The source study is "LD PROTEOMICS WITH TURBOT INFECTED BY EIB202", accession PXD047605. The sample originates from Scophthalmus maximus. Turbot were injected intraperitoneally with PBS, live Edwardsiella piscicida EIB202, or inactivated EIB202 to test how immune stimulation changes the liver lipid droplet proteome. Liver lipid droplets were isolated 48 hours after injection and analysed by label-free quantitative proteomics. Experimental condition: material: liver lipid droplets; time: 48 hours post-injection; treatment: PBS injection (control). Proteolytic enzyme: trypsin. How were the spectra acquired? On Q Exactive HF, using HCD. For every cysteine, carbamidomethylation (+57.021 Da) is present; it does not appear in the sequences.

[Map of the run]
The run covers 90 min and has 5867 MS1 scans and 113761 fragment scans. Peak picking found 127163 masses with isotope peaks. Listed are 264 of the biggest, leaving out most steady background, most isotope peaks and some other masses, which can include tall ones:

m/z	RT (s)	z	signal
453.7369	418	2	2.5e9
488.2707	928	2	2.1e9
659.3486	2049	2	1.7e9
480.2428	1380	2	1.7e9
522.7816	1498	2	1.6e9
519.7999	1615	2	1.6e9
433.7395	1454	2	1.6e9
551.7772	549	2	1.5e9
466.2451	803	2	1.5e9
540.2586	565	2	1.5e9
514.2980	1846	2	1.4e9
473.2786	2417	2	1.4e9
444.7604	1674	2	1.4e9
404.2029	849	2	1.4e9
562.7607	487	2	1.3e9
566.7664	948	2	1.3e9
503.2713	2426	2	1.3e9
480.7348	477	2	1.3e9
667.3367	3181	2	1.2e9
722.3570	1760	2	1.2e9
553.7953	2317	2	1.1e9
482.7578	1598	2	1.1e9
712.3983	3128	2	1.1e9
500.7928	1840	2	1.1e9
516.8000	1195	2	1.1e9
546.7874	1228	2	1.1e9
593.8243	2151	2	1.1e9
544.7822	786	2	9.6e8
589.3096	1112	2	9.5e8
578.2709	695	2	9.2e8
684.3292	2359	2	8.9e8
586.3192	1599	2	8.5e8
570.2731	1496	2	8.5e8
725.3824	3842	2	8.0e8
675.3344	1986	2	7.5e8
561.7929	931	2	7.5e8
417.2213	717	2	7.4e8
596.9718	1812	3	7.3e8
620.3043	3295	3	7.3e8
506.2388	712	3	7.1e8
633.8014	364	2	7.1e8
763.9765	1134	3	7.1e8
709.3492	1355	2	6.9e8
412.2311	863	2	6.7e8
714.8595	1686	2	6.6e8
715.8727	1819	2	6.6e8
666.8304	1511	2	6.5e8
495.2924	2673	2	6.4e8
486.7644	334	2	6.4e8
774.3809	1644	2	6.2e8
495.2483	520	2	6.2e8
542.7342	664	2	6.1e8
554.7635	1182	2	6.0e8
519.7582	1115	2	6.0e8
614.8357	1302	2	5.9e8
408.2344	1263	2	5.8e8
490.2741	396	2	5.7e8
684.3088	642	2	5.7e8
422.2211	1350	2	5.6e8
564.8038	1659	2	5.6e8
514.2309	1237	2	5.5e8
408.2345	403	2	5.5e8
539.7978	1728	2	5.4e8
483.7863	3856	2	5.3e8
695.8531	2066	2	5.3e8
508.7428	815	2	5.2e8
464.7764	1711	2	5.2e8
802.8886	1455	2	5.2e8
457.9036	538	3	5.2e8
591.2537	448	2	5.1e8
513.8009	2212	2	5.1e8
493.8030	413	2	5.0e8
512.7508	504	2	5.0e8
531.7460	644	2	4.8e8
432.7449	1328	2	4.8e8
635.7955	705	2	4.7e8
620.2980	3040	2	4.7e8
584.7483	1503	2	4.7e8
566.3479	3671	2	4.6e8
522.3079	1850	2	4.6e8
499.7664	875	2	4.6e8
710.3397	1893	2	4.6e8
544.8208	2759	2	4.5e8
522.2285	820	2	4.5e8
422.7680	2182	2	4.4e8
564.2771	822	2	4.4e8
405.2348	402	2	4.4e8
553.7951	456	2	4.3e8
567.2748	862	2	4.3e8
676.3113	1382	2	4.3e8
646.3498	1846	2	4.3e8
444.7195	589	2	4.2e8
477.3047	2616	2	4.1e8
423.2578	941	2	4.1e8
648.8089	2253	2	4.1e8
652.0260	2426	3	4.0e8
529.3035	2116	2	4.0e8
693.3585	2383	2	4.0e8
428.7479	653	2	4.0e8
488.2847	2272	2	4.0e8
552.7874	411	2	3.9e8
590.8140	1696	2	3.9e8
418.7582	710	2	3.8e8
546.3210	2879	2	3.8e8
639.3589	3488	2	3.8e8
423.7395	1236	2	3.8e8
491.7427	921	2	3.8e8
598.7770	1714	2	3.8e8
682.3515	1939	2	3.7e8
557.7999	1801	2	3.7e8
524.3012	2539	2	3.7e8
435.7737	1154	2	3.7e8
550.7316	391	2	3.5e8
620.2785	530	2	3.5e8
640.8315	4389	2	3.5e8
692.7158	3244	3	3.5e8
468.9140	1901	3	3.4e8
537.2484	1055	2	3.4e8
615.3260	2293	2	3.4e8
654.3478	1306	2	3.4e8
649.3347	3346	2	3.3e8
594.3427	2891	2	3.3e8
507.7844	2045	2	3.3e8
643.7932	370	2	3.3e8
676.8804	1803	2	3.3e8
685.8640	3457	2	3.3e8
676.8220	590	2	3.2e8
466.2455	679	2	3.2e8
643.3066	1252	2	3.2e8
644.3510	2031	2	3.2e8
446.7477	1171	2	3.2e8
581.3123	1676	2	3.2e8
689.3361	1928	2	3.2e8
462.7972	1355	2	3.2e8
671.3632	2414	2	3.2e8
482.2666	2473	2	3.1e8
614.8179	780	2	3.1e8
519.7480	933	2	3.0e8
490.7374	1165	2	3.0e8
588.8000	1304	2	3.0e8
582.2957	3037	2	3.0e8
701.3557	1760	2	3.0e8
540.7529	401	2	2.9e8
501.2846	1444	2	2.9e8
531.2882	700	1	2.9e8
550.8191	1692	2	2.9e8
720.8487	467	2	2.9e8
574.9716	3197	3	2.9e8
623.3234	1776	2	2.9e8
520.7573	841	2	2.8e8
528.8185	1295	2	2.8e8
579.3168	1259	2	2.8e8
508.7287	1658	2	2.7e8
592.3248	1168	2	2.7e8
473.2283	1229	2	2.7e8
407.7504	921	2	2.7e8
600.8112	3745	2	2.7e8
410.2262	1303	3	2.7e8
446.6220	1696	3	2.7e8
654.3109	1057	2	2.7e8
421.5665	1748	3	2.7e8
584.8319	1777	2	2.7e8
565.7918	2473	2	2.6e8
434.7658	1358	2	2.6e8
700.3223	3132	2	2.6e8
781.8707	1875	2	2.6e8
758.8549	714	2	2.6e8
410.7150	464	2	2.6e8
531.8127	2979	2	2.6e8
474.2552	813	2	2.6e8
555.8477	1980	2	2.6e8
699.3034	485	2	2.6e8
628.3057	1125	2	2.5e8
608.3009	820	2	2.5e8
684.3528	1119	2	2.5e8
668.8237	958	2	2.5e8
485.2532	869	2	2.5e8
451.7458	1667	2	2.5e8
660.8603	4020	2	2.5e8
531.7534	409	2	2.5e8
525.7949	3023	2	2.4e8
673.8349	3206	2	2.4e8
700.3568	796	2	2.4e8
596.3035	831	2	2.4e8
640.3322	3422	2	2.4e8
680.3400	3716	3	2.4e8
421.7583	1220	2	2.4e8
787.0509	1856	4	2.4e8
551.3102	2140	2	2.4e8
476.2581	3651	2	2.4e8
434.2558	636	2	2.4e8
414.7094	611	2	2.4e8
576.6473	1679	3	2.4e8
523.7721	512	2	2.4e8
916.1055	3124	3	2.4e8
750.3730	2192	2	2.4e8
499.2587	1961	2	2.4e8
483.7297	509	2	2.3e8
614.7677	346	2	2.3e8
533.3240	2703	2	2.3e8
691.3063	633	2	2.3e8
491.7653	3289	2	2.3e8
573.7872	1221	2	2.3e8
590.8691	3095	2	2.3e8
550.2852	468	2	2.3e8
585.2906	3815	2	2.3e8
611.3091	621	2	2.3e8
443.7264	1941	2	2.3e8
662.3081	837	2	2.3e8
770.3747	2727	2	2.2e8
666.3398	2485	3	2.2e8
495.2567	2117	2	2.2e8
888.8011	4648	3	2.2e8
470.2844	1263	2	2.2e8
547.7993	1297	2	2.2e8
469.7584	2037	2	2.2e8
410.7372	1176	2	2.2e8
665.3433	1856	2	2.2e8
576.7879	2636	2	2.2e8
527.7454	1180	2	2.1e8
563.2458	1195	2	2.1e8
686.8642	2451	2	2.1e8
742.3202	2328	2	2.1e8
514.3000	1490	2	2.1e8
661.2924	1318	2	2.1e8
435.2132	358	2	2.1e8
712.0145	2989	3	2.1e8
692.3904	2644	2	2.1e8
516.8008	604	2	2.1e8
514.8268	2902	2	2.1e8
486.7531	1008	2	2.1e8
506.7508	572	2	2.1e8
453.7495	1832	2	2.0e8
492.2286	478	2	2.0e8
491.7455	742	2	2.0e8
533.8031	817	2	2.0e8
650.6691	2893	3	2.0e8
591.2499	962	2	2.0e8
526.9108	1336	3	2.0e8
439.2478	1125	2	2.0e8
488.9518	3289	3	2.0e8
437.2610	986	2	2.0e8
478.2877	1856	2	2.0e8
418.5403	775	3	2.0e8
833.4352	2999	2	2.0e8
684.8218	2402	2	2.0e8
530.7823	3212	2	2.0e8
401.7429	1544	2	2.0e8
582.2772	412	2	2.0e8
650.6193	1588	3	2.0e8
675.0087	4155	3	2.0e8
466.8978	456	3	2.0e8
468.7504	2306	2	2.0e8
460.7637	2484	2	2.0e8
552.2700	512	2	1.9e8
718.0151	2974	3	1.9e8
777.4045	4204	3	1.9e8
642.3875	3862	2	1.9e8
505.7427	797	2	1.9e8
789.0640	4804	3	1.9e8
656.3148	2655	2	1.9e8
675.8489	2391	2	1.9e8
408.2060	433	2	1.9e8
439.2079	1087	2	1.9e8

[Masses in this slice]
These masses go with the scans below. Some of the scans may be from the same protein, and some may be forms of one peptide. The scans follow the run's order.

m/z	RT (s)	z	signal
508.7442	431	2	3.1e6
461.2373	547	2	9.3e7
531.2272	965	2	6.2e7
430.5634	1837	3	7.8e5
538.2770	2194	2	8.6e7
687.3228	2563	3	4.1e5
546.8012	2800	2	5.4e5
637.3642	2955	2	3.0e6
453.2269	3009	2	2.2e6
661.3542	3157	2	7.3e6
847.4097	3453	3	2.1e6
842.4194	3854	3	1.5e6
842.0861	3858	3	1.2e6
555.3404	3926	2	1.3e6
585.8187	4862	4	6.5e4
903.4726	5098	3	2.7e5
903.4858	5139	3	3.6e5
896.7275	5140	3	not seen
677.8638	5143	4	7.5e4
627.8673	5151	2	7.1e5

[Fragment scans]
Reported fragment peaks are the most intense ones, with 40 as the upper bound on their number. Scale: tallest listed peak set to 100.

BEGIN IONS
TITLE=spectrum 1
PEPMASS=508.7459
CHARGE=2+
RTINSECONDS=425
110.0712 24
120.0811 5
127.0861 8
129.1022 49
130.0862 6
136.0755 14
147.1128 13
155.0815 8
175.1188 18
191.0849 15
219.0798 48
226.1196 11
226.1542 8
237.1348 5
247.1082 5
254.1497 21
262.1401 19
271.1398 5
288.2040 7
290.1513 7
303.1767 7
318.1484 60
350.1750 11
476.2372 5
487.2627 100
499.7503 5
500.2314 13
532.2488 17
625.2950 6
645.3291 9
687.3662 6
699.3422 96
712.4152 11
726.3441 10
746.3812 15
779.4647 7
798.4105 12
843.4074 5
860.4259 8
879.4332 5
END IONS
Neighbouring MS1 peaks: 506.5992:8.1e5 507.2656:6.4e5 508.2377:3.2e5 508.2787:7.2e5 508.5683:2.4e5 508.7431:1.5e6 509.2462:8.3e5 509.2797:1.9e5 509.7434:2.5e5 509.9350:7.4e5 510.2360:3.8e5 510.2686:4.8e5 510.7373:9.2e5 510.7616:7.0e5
Hits:
  M(+15.99)AVPDPSQR, 0.99
Protein: Lysosomal acid phosphatase (SMAX5B_022700, A0A2U9AWE6)
Peak labels: 175.1188 y_1, 303.1767 y_2, 487.2627 y_4, 699.3422 y_6, 350.1750 y_6 2+, 798.4105 y_7, 219.0798 b_2, 318.1484 b_3, 155.0815 b_2-CH4SO, 254.1497 b_3-CH4SO, 191.0849 a_2, 290.1513 a_3, 500.2314 precursor-NH3 2+

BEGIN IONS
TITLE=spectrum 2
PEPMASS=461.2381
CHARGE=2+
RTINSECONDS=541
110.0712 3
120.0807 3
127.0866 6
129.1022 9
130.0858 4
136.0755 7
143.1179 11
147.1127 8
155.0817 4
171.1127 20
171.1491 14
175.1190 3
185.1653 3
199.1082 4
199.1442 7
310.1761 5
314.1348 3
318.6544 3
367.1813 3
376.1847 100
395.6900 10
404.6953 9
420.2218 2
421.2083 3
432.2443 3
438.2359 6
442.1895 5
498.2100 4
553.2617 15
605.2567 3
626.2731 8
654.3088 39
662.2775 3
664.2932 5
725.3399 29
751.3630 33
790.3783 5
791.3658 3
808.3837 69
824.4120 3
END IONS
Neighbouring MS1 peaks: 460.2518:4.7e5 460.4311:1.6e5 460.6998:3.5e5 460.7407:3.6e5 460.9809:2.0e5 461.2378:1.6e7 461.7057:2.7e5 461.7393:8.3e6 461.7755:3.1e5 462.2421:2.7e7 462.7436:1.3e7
Hits:
  LGPTDQYK, 0.99
Protein: Cytochrome c oxidase subunit NDUFA4 (ndufa4a, A0EZS8)
Peak labels: 147.1127 y_1, 310.1761 y_2, 438.2359 y_3, 553.2617 y_4, 654.3088 y_5, 751.3630 y_6, 376.1847 y_6 2+, 808.3837 y_7, 404.6953 y_7 2+, 171.1127 b_2, 129.1022 y_1-H2O, 130.0858 y_1-NH3, 420.2218 y_3-H2O, 421.2083 y_3-NH3, 318.6544 y_5-H2O 2+, 367.1813 y_6-H2O 2+, 790.3783 y_7-H2O, 395.6900 y_7-H2O 2+, 143.1179 a_2, 127.0866 internal GP-CO, 155.0817 internal GP, 199.1082 internal PT, 314.1348 internal PTD, 605.2567 internal PTDQY, 136.0755 imm(Y)

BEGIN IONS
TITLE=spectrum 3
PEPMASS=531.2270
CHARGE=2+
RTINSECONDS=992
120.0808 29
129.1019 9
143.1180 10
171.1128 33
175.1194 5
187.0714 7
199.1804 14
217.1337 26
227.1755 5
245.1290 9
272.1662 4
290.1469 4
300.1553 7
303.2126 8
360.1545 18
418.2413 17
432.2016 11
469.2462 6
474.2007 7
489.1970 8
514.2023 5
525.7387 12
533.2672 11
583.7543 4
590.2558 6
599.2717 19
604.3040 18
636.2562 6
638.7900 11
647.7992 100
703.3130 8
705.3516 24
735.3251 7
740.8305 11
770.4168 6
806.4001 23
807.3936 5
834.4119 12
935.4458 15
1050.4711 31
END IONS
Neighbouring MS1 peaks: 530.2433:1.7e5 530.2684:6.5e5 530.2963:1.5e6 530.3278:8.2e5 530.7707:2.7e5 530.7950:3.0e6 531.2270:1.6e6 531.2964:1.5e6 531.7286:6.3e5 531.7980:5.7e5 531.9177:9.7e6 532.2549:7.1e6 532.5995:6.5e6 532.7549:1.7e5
Hits:
  NPDVCWDR, 0.90
Protein: Cytochrome c oxidase subunit NDUFA4 (ndufa4a, A0EZS8)
Peak labels: 175.1194 y_1, 290.1469 y_2, 636.2562 y_4, 735.3251 y_5
Further peaks fit a co-eluting peptide: LGEPFDETTADDRK [z=3] - 171.1128 b_2, 300.1553 b_3, 303.2126 y_2, 418.2413 y_3, 533.2672 y_4, 604.3040 y_5, 705.3516 y_6, 806.4001 y_7, 935.4458 y_8, 1050.4711 y_9

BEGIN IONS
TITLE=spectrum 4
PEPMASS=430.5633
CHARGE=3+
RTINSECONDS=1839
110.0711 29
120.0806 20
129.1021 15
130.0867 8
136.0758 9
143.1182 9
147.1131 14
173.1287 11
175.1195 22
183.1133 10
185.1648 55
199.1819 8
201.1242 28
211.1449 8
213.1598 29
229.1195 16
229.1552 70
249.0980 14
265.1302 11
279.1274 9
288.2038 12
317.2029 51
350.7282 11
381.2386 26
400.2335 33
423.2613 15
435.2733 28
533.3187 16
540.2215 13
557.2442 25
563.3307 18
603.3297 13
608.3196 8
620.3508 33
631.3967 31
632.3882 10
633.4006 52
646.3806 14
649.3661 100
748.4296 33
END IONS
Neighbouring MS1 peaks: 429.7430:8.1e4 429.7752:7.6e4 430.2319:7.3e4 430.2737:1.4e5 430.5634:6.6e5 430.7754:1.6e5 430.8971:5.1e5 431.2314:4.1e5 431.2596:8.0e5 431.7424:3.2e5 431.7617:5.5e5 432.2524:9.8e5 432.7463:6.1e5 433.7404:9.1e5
Hits:
  QHYQLGQFLR, 0.99
Protein: Lysosomal acid phosphatase (SMAX5B_022700, A0A2U9AWE6)
Peak labels: 175.1195 y_1, 288.2038 y_2, 435.2733 y_3, 563.3307 y_4, 620.3508 y_5, 557.2442 b_4, 279.1274 b_4 2+, 603.3297 y_5-NH3, 249.0980 b_2-NH3, 540.2215 b_4-NH3, 110.0711 imm(H), 120.0806 imm(F), 136.0758 imm(Y)

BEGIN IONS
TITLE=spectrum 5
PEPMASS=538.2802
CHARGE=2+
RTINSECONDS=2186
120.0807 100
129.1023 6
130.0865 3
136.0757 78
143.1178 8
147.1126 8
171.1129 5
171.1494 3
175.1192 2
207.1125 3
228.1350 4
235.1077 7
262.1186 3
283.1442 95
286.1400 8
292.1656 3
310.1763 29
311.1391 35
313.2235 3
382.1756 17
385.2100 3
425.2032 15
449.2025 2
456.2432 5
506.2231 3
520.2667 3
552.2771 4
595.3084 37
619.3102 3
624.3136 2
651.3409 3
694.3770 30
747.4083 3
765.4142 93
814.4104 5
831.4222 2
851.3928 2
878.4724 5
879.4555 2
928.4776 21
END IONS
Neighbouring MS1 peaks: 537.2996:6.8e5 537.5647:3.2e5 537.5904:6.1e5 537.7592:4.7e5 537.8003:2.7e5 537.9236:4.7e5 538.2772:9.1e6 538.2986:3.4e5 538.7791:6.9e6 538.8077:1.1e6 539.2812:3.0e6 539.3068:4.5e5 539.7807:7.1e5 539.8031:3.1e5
Hits:
  FYAVGIDYK, 0.90
Protein: Cytochrome c oxidase subunit NDUFA4 (ndufa4a, A0EZS8)
Peak labels: 147.1126 y_1, 310.1763 y_2, 425.2032 y_3, 595.3084 y_5, 694.3770 y_6, 765.4142 y_7, 928.4776 y_8, 311.1391 b_2, 382.1756 b_3, 129.1023 y_1-H2O, 130.0865 y_1-NH3, 292.1656 y_2-H2O, 747.4083 y_7-H2O, 283.1442 a_2, 143.1178 internal AV-CO, 171.1129 internal AV, 207.1125 internal YA-CO, 228.1350 internal AVG, 235.1077 internal YA, 286.1400 internal GID, 385.2100 internal VGID, 449.2025 internal GIDY, 120.0807 imm(F), 136.0757 imm(Y)

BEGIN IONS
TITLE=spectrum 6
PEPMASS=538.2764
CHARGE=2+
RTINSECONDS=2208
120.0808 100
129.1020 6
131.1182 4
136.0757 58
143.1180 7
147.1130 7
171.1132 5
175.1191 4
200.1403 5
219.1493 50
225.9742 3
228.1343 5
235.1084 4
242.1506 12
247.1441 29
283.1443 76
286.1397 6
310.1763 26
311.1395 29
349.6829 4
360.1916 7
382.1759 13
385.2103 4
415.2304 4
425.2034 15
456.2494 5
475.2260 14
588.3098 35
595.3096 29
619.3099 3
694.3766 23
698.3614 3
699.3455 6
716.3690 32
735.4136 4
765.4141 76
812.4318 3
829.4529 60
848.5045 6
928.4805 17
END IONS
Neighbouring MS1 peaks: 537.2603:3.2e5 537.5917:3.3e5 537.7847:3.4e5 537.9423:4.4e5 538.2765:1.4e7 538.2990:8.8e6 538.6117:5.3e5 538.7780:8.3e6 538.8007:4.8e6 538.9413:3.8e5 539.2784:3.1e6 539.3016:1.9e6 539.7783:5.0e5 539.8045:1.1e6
The same precursor as scan 5 and at about the same time. The peaks in common include scan 5's b_3, y_1, y_2, y_3, y_5, y_6, y_7 and y_8.
Hits:
  FYAVGIDYK, 0.99
Protein: Cytochrome c oxidase subunit NDUFA4 (ndufa4a, A0EZS8)
Peak labels: 147.1130 y_1, 310.1763 y_2, 425.2034 y_3, 595.3096 y_5, 694.3766 y_6, 765.4141 y_7, 928.4805 y_8, 311.1395 b_2, 382.1759 b_3, 129.1020 y_1-H2O, 283.1443 a_2, 143.1180 internal AV-CO, 171.1132 internal AV, 228.1343 internal AVG, 235.1084 internal YA, 286.1397 internal GID, 385.2103 internal VGID, 120.0808 imm(F), 136.0757 imm(Y)
Further peaks fit a co-eluting peptide: FVLQIDNAR [z=2] - 175.1191 y_1, 247.1441 b_2, 475.2260 y_4, 588.3098 y_5, 716.3690 y_6, 829.4529 y_7

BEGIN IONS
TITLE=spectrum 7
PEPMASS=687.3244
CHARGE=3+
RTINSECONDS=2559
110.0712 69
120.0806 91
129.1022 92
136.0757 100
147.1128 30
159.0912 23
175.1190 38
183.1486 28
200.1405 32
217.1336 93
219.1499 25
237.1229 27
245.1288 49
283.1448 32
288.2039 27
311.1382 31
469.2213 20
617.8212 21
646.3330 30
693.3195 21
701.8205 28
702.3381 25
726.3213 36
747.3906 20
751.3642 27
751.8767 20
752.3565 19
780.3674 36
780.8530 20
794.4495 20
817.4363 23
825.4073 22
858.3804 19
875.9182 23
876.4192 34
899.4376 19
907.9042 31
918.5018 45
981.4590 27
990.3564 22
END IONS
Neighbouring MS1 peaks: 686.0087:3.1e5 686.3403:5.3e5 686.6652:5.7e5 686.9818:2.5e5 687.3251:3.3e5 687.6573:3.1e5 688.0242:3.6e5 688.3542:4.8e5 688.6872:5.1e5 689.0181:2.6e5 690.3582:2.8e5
Hits: no confident match

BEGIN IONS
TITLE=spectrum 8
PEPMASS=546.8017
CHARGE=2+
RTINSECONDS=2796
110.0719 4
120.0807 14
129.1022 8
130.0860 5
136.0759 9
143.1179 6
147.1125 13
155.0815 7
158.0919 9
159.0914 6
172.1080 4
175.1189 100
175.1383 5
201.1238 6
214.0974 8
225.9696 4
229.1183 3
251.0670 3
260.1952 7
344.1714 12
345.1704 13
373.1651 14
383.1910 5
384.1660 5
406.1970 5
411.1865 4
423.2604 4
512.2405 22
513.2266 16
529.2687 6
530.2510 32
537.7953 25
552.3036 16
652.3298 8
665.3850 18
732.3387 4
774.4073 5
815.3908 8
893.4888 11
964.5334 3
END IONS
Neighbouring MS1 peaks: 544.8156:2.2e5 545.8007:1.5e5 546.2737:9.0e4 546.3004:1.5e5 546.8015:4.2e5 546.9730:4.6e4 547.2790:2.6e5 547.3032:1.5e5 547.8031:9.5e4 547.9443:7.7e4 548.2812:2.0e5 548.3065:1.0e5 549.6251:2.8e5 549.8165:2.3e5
Hits:
  QADLIEYLK, 0.99
Protein: Uncharacterized protein (F2P81_010112, A0A6A4SYS3)
Peak labels: 147.1125 y_1, 260.1952 y_2, 423.2604 y_3, 552.3036 y_4, 665.3850 y_5, 893.4888 y_7, 964.5334 y_8, 129.1022 y_1-H2O, 130.0860 y_1-NH3, 411.1865 b_4-NH3, 652.3298 b_6-H2O, 815.3908 b_7-H2O, 172.1080 a_2, 537.7953 precursor-H2O 2+, 406.1970 internal IEY, 136.0759 imm(Y)

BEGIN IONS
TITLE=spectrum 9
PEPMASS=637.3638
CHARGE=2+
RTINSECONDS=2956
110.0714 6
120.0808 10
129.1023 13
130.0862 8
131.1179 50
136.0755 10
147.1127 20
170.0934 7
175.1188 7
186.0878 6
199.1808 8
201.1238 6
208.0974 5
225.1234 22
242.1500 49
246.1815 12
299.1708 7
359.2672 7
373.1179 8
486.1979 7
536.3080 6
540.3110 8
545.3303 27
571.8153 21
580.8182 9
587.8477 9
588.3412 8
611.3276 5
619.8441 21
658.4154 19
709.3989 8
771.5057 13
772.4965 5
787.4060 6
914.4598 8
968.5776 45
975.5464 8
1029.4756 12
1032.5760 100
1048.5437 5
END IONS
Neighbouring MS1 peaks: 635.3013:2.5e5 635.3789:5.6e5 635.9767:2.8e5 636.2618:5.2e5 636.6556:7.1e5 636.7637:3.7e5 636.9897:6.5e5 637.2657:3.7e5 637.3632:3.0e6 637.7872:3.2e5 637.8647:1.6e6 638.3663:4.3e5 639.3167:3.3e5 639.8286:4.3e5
Hits:
  LQGGM(+15.99)LLGEIVK, 0.99
Protein: Lysosomal acid phosphatase (SMAX5B_022700, A0A2U9AWE6)
Peak labels: 147.1127 y_1, 246.1815 y_2, 359.2672 y_3, 545.3303 y_5, 658.4154 y_6, 771.5057 y_7, 975.5464 y_9, 1032.5760 y_10, 580.8182 y_11 2+, 242.1500 b_2, 299.1708 b_3, 129.1023 y_1-H2O, 130.0862 y_1-NH3, 968.5776 y_10-CH4SO, 571.8153 y_11-H2O 2+, 225.1234 b_2-NH3, 486.1979 b_5-NH3, 186.0878 internal QG

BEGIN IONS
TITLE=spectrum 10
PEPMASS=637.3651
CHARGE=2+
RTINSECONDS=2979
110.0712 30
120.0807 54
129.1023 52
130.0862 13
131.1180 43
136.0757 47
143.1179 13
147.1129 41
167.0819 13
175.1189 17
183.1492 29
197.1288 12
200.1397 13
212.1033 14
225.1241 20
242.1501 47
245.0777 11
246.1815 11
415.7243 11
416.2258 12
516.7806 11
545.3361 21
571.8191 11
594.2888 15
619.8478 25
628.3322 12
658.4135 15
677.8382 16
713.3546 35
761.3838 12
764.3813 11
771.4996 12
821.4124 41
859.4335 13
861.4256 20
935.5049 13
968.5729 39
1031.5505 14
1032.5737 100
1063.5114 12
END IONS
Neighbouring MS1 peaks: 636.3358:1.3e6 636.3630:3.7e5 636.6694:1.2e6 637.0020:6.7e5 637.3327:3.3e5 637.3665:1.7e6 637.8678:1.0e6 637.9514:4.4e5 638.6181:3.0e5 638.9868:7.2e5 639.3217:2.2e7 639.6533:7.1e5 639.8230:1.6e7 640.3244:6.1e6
Same precursor as scan 9 and at about the same time. The peaks in common include scan 9's b_2, y_1, y_2, y_6, y_7 and y_10.
Hits:
  LQGGM(+15.99)LLGEIVK, 0.99
Protein: Lysosomal acid phosphatase (SMAX5B_022700, A0A2U9AWE6)
Peak labels: 147.1129 y_1, 246.1815 y_2, 658.4135 y_6, 771.4996 y_7, 1032.5737 y_10, 242.1501 b_2, 129.1023 y_1-H2O, 130.0862 y_1-NH3, 968.5729 y_10-CH4SO, 571.8191 y_11-H2O 2+, 225.1241 b_2-NH3

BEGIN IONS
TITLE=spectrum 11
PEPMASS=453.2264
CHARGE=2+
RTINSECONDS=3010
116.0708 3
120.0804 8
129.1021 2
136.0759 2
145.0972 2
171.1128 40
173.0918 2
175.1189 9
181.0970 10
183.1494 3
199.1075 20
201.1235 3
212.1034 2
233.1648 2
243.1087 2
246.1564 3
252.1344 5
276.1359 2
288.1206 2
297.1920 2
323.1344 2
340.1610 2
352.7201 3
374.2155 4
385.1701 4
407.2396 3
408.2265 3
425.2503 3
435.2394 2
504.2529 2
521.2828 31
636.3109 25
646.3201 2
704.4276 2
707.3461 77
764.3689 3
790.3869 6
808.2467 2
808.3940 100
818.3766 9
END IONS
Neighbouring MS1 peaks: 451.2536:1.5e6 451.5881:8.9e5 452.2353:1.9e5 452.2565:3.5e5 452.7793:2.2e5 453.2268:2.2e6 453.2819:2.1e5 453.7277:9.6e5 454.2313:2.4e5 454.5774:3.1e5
Hits: no reliable match

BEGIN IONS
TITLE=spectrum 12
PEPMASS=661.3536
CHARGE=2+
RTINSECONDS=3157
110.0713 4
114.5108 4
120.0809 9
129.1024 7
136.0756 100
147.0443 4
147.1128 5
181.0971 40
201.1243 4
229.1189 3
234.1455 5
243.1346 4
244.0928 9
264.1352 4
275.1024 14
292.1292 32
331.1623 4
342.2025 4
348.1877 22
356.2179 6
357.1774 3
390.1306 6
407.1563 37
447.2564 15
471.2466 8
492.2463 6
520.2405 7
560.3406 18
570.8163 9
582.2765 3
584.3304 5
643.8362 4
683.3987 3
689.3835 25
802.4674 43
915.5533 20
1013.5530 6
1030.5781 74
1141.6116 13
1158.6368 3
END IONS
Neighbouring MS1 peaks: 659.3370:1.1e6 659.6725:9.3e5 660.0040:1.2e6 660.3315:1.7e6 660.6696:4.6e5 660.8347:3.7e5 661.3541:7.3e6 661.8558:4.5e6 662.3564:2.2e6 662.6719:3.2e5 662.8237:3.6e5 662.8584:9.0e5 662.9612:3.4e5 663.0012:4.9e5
Hits:
  YQDILELVNSK, 0.99
Protein: Lysosomal acid phosphatase (SMAX5B_022700, A0A2U9AWE6)
Peak labels: 147.1128 y_1, 234.1455 y_2, 348.1877 y_3, 447.2564 y_4, 560.3406 y_5, 689.3835 y_6, 802.4674 y_7, 915.5533 y_8, 1030.5781 y_9, 1158.6368 y_10, 292.1292 b_2, 407.1563 b_3, 520.2405 b_4, 129.1024 y_1-H2O, 331.1623 y_3-NH3, 1013.5530 y_9-NH3, 1141.6116 y_10-NH3, 570.8163 y_10-H2O 2+, 275.1024 b_2-NH3, 390.1306 b_3-NH3, 264.1352 a_2, 492.2463 a_4, 201.1243 internal DI-CO, 229.1189 internal DI, 243.1346 internal LE, 244.0928 internal QD, 342.2025 internal DIL, 356.2179 internal ILE, 357.1774 internal QDI, 471.2466 internal DILE, 136.0756 imm(Y)

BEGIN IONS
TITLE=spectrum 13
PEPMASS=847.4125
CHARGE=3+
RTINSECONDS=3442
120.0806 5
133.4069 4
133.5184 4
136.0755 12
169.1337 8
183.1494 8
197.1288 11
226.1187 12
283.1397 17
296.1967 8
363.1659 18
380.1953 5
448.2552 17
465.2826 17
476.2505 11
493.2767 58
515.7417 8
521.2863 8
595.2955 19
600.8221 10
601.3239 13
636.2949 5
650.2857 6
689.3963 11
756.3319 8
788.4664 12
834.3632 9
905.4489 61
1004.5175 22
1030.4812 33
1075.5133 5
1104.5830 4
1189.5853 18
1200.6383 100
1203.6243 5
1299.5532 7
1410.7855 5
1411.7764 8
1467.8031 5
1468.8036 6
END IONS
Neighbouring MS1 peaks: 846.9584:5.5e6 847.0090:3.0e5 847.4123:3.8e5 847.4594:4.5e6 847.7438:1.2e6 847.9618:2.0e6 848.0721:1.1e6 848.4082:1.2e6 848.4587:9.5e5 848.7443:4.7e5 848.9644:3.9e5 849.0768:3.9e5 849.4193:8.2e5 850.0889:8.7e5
Hits:
  TLM(+15.99)SAEANLAGLYPPSGQQVFDSK, 0.60
Protein: Lysosomal acid phosphatase (SMAX5B_022700, A0A2U9AWE6), if the peptide is right
Peak labels: 1189.5853 y_11, 595.2955 y_11 2+, 834.3632 b_8, 1075.5133 b_11, 197.1288 b_2-H2O, 120.0806 imm(F), 136.0755 imm(Y)

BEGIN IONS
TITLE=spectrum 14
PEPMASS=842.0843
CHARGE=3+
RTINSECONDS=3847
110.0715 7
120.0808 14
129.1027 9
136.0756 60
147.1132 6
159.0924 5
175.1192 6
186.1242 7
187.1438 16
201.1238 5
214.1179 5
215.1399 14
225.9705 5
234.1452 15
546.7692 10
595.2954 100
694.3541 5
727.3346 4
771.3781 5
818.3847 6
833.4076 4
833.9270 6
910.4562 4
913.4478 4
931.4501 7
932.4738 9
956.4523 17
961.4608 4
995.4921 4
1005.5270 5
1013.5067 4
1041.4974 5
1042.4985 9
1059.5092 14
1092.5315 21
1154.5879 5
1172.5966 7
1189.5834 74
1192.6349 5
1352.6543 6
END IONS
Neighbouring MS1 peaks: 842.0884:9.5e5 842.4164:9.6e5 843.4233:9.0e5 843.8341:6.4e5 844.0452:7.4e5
Hits:
  TLMSAEANLAGLYPPSGQQVFDSK, 0.90
Protein: Lysosomal acid phosphatase (SMAX5B_022700, A0A2U9AWE6)
Peak labels: 147.1132 y_1, 234.1452 y_2, 995.4921 y_9, 1092.5315 y_10, 546.7692 y_10 2+, 1189.5834 y_11, 595.2954 y_11 2+, 1352.6543 y_12, 215.1399 b_2, 818.3847 b_8, 931.4501 b_9, 1059.5092 b_11, 1172.5966 b_12, 129.1027 y_1-H2O, 833.4076 y_7-H2O, 913.4478 b_9-H2O, 1041.4974 b_11-H2O, 1042.4985 b_11-NH3, 1154.5879 b_12-H2O, 187.1438 a_2, 120.0808 imm(F), 136.0756 imm(Y)

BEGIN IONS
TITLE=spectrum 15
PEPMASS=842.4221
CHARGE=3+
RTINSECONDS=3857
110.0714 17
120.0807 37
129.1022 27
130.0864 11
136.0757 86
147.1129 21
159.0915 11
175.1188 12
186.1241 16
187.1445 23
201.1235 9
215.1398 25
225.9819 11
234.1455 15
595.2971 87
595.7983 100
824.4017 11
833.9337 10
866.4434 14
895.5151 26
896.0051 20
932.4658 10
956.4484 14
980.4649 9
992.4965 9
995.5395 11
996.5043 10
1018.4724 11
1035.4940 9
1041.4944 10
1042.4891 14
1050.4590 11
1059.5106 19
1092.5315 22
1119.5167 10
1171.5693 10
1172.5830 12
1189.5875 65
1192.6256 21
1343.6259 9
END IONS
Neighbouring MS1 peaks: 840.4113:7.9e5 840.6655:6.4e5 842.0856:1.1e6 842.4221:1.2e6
Hits:
  TLMSAEANLAGLYPPSGQQVFDSK isolated at M+1, 0.90
Protein: Lysosomal acid phosphatase (SMAX5B_022700, A0A2U9AWE6)
Peak labels: 147.1129 y_1, 234.1455 y_2, 595.2971 y_5, 1092.5315 y_10, 1189.5875 y_11, 215.1398 b_2, 1059.5106 b_11, 1172.5830 b_12, 129.1022 y_1-H2O, 130.0864 y_1-NH3, 1171.5693 y_11-H2O, 1041.4944 b_11-H2O, 1042.4891 b_11-NH3, 187.1445 a_2, 120.0807 imm(F), 136.0757 imm(Y)

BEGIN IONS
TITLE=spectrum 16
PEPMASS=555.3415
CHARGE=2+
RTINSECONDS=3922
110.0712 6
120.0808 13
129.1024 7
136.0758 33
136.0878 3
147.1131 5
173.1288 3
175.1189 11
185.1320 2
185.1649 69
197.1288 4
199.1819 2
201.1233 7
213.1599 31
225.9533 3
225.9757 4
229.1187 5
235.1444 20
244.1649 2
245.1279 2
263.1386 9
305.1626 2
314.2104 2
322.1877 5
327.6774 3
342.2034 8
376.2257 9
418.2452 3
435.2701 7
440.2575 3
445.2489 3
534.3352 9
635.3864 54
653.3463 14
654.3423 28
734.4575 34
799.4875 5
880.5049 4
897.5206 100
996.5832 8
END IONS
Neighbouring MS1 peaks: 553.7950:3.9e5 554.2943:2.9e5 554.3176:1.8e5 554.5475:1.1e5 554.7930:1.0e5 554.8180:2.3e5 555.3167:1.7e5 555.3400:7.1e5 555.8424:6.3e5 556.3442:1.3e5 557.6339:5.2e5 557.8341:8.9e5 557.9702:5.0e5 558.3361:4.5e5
Hits:
  LVYVTVLFR, 0.99
Protein: Lysosomal acid phosphatase (SMAX5B_022700, A0A2U9AWE6)
Peak labels: 175.1189 y_1, 322.1877 y_2, 435.2701 y_3, 534.3352 y_4, 635.3864 y_5, 734.4575 y_6, 897.5206 y_7, 996.5832 y_8, 213.1599 b_2, 376.2257 b_3, 305.1626 y_2-NH3, 418.2452 y_3-NH3, 440.2575 y_7-H2O 2+, 185.1649 a_2, 173.1288 internal VT-CO, 201.1233 internal VT, 235.1444 internal VY-CO, 263.1386 internal VY, 120.0808 imm(F), 136.0758 imm(Y)

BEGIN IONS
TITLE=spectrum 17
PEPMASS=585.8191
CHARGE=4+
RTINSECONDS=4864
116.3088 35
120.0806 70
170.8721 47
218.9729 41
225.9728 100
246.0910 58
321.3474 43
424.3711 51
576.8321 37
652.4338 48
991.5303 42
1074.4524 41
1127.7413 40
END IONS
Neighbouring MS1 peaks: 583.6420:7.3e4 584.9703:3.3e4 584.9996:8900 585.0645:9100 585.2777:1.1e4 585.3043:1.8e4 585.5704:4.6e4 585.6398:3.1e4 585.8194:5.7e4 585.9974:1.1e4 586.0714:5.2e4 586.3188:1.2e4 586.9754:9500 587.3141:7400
Hits:
  MNLQQQLVKIHNGVMRFQR, 0.60
Protein: Geranylgeranyl transferase type-1 subunit beta (F2P81_014018, A0A6A4SV42), if the peptide is right
Peak labels: 991.5303 y_16 2+, 246.0910 b_2, 120.0806 imm(F)

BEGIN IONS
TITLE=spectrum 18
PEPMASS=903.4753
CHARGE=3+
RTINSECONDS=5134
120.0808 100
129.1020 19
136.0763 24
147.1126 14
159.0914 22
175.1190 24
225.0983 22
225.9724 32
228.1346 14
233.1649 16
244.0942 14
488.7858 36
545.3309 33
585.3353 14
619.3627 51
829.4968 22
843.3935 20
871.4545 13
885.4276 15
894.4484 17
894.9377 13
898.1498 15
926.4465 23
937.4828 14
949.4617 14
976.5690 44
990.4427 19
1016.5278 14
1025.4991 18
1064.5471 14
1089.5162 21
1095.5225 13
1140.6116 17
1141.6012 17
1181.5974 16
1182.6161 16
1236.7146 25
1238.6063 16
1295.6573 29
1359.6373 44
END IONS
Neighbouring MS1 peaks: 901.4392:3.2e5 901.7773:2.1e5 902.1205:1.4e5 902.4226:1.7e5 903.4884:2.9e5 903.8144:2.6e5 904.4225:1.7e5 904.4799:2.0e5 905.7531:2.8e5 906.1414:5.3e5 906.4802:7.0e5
Hits:
  SHPALIPLFIFIGGGVVM(+15.99)SM(+15.99)SYLAR, 0.90
Protein: Cytochrome c oxidase subunit NDUFA4 (ndufa4a, A0EZS8)
Peak labels: 175.1190 y_1, 843.3935 y_7, 990.4427 y_8, 1089.5162 y_9, 1359.6373 y_13, 225.0983 b_2, 619.3627 b_6, 829.4968 b_8, 976.5690 b_9, 488.7858 b_9 2+, 545.3309 b_10 2+, 1236.7146 b_11, 926.4465 y_8-CH4SO, 1181.5974 y_11-CH4SO, 228.1346 internal IGG, 120.0808 imm(F), 136.0763 imm(Y)

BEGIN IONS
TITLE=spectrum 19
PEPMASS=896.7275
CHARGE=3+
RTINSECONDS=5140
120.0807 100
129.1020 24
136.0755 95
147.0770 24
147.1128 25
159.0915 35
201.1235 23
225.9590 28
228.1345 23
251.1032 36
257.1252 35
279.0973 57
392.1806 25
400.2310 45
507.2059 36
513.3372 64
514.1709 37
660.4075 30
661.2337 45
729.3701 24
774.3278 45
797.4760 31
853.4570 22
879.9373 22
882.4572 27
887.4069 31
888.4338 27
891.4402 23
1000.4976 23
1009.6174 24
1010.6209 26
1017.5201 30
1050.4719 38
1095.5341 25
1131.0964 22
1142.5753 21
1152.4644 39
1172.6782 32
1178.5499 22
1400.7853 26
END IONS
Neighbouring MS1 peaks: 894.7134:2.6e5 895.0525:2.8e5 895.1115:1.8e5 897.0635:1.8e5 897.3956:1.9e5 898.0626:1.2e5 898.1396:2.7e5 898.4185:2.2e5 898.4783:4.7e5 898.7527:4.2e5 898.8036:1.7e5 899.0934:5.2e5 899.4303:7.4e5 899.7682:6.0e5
Hits: no reliable match

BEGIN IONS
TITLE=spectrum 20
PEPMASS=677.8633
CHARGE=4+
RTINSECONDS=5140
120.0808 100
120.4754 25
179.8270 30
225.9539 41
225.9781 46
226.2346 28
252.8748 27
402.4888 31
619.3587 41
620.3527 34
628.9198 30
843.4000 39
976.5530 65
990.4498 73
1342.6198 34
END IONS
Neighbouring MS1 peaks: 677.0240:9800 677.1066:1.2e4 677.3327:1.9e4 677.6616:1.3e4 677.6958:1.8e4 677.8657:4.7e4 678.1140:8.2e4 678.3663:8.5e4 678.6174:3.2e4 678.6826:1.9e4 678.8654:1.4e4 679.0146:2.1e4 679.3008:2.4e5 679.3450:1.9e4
The same neutral mass as scan 18, at another charge and at about the same time. Recurring here: scan 18's b_6, b_9, y_7 and y_8.
Hits:
  SHPALIPLFIFIGGGVVM(+15.99)SM(+15.99)SYLAR, 0.60
Protein: Cytochrome c oxidase subunit NDUFA4 (ndufa4a, A0EZS8), if the peptide is right
Peak labels: 843.4000 y_7, 990.4498 y_8, 619.3587 b_6, 976.5530 b_9, 1342.6198 y_13-NH3, 120.0808 imm(F)

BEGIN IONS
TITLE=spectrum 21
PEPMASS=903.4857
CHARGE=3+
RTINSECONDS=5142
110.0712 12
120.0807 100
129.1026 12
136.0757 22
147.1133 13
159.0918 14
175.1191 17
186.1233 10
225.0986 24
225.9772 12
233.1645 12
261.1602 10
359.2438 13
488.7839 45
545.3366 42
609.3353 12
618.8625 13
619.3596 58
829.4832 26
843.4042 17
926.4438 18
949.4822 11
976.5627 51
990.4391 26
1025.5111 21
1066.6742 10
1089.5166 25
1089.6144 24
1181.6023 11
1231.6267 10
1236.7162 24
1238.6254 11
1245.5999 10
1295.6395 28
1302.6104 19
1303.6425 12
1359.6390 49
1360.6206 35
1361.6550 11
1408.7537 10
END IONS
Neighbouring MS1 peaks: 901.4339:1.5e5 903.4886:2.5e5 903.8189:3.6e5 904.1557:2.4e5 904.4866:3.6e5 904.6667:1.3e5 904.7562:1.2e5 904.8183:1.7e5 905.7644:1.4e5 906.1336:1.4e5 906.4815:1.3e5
The same precursor as scan 18 and at about the same time. Recurring here: that scan's b_9, b_9 2+, b_11, y_1, y_7, y_8, y_9 and y_13.
Hits:
  SHPALIPLFIFIGGGVVM(+15.99)SM(+15.99)SYLAR, 0.99
Protein: Cytochrome c oxidase subunit NDUFA4 (ndufa4a, A0EZS8)
Peak labels: 175.1191 y_1, 359.2438 y_3, 609.3353 y_5, 843.4042 y_7, 990.4391 y_8, 1089.5166 y_9, 1245.5999 y_11, 1302.6104 y_12, 1359.6390 y_13, 225.0986 b_2, 619.3596 b_6, 976.5627 b_9, 488.7839 b_9 2+, 1236.7162 b_11, 618.8625 b_11 2+, 926.4438 y_8-CH4SO, 1025.5111 y_9-CH4SO, 1181.6023 y_11-CH4SO, 1238.6254 y_12-CH4SO, 1295.6395 y_13-CH4SO, 233.1645 internal LF-CO, 261.1602 internal LF, 110.0712 imm(H), 120.0807 imm(F), 136.0757 imm(Y)

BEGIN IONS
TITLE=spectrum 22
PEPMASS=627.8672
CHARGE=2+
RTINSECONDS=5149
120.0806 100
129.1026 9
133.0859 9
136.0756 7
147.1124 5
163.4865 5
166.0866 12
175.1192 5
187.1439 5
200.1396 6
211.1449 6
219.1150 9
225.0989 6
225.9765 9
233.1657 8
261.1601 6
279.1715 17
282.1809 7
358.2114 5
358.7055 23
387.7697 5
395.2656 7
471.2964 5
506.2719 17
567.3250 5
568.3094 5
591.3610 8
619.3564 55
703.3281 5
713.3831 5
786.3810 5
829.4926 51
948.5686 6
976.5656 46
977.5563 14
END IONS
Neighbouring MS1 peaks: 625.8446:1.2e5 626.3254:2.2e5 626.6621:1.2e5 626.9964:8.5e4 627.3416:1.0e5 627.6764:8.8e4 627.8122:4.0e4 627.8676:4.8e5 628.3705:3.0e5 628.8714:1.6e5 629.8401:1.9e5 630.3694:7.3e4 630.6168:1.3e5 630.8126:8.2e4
Relative to scan 18, this peptide measures about 1453.68 Da lighter. Recurring here: that scan's b_2, b_6, b_8 and b_9.
Hits:
  SHPALIPLFIF, 0.99
Protein: Cytochrome c oxidase subunit NDUFA4 (ndufa4a, A0EZS8)
Peak labels: 166.0866 y_1, 279.1715 y_2, 225.0989 b_2, 506.2719 b_5, 619.3564 b_6, 358.7055 b_7 2+, 829.4926 b_8, 976.5656 b_9, 261.1601 y_2-H2O, 591.3610 a_6, 948.5686 a_9, 211.1449 internal IP, 282.1809 internal PAL, 358.2114 internal PLF, 395.2656 internal PALI, 471.2964 internal IPLF, 120.0806 imm(F)

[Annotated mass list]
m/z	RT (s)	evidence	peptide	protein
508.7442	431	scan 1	M(+15.99)AVPDPSQR	Lysosomal acid phosphatase (A0A2U9AWE6)
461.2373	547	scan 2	LGPTDQYK	ndufa4a
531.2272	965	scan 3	NPDVCWDR	ndufa4a
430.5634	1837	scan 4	QHYQLGQFLR	Lysosomal acid phosphatase (A0A2U9AWE6)
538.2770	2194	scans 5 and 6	FYAVGIDYK	ndufa4a
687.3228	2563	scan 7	no label	-
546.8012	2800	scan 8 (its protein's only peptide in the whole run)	QADLIEYLK	Uncharacterized protein (A0A6A4SYS3) (rests on one peptide)
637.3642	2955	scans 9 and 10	LQGGM(+15.99)LLGEIVK	Lysosomal acid phosphatase (A0A2U9AWE6)
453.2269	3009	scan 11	no label	-
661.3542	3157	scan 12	YQDILELVNSK	Lysosomal acid phosphatase (A0A2U9AWE6)
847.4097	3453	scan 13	TLM(+15.99)SAEANLAGLYPPSGQQVFDSK (uncertain)	Lysosomal acid phosphatase (A0A2U9AWE6), if the peptide is right
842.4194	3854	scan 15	TLMSAEANLAGLYPPSGQQVFDSK isolated at M+1	Lysosomal acid phosphatase (A0A2U9AWE6)
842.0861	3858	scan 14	TLMSAEANLAGLYPPSGQQVFDSK	Lysosomal acid phosphatase (A0A2U9AWE6)
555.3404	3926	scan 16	LVYVTVLFR	Lysosomal acid phosphatase (A0A2U9AWE6)
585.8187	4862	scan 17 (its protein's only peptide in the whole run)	MNLQQQLVKIHNGVMRFQR (uncertain)	Geranylgeranyl transferase type-1 subunit beta (A0A6A4SV42), if the peptide is right (rests on one peptide)
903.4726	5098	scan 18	SHPALIPLFIFIGGGVVM(+15.99)SM(+15.99)SYLAR	ndufa4a
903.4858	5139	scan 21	SHPALIPLFIFIGGGVVM(+15.99)SM(+15.99)SYLAR	ndufa4a
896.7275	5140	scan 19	no label	-
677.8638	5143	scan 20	SHPALIPLFIFIGGGVVM(+15.99)SM(+15.99)SYLAR (uncertain)	ndufa4a, if the peptide is right
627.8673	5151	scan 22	SHPALIPLFIF	ndufa4a

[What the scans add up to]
- Scans 1, 4, 9, 10, 12, 14, 15 and 16: 6 peptides of Lysosomal acid phosphatase (SMAX5B_022700, A0A2U9AWE6). These scans cover residues 32-40, 74-83, 109-132, 181-191, 254-265 and 270-278 of its 428 residues. Scan 13 may belong here too.
- Scans 2, 3, 5, 6, 18, 21 and 22: 5 peptides of Cytochrome c oxidase subunit NDUFA4 (ndufa4a, A0EZS8). These scans cover residues 11-35, 40-47 and 57-73 of its 82 residues. Scan 20 may belong here too.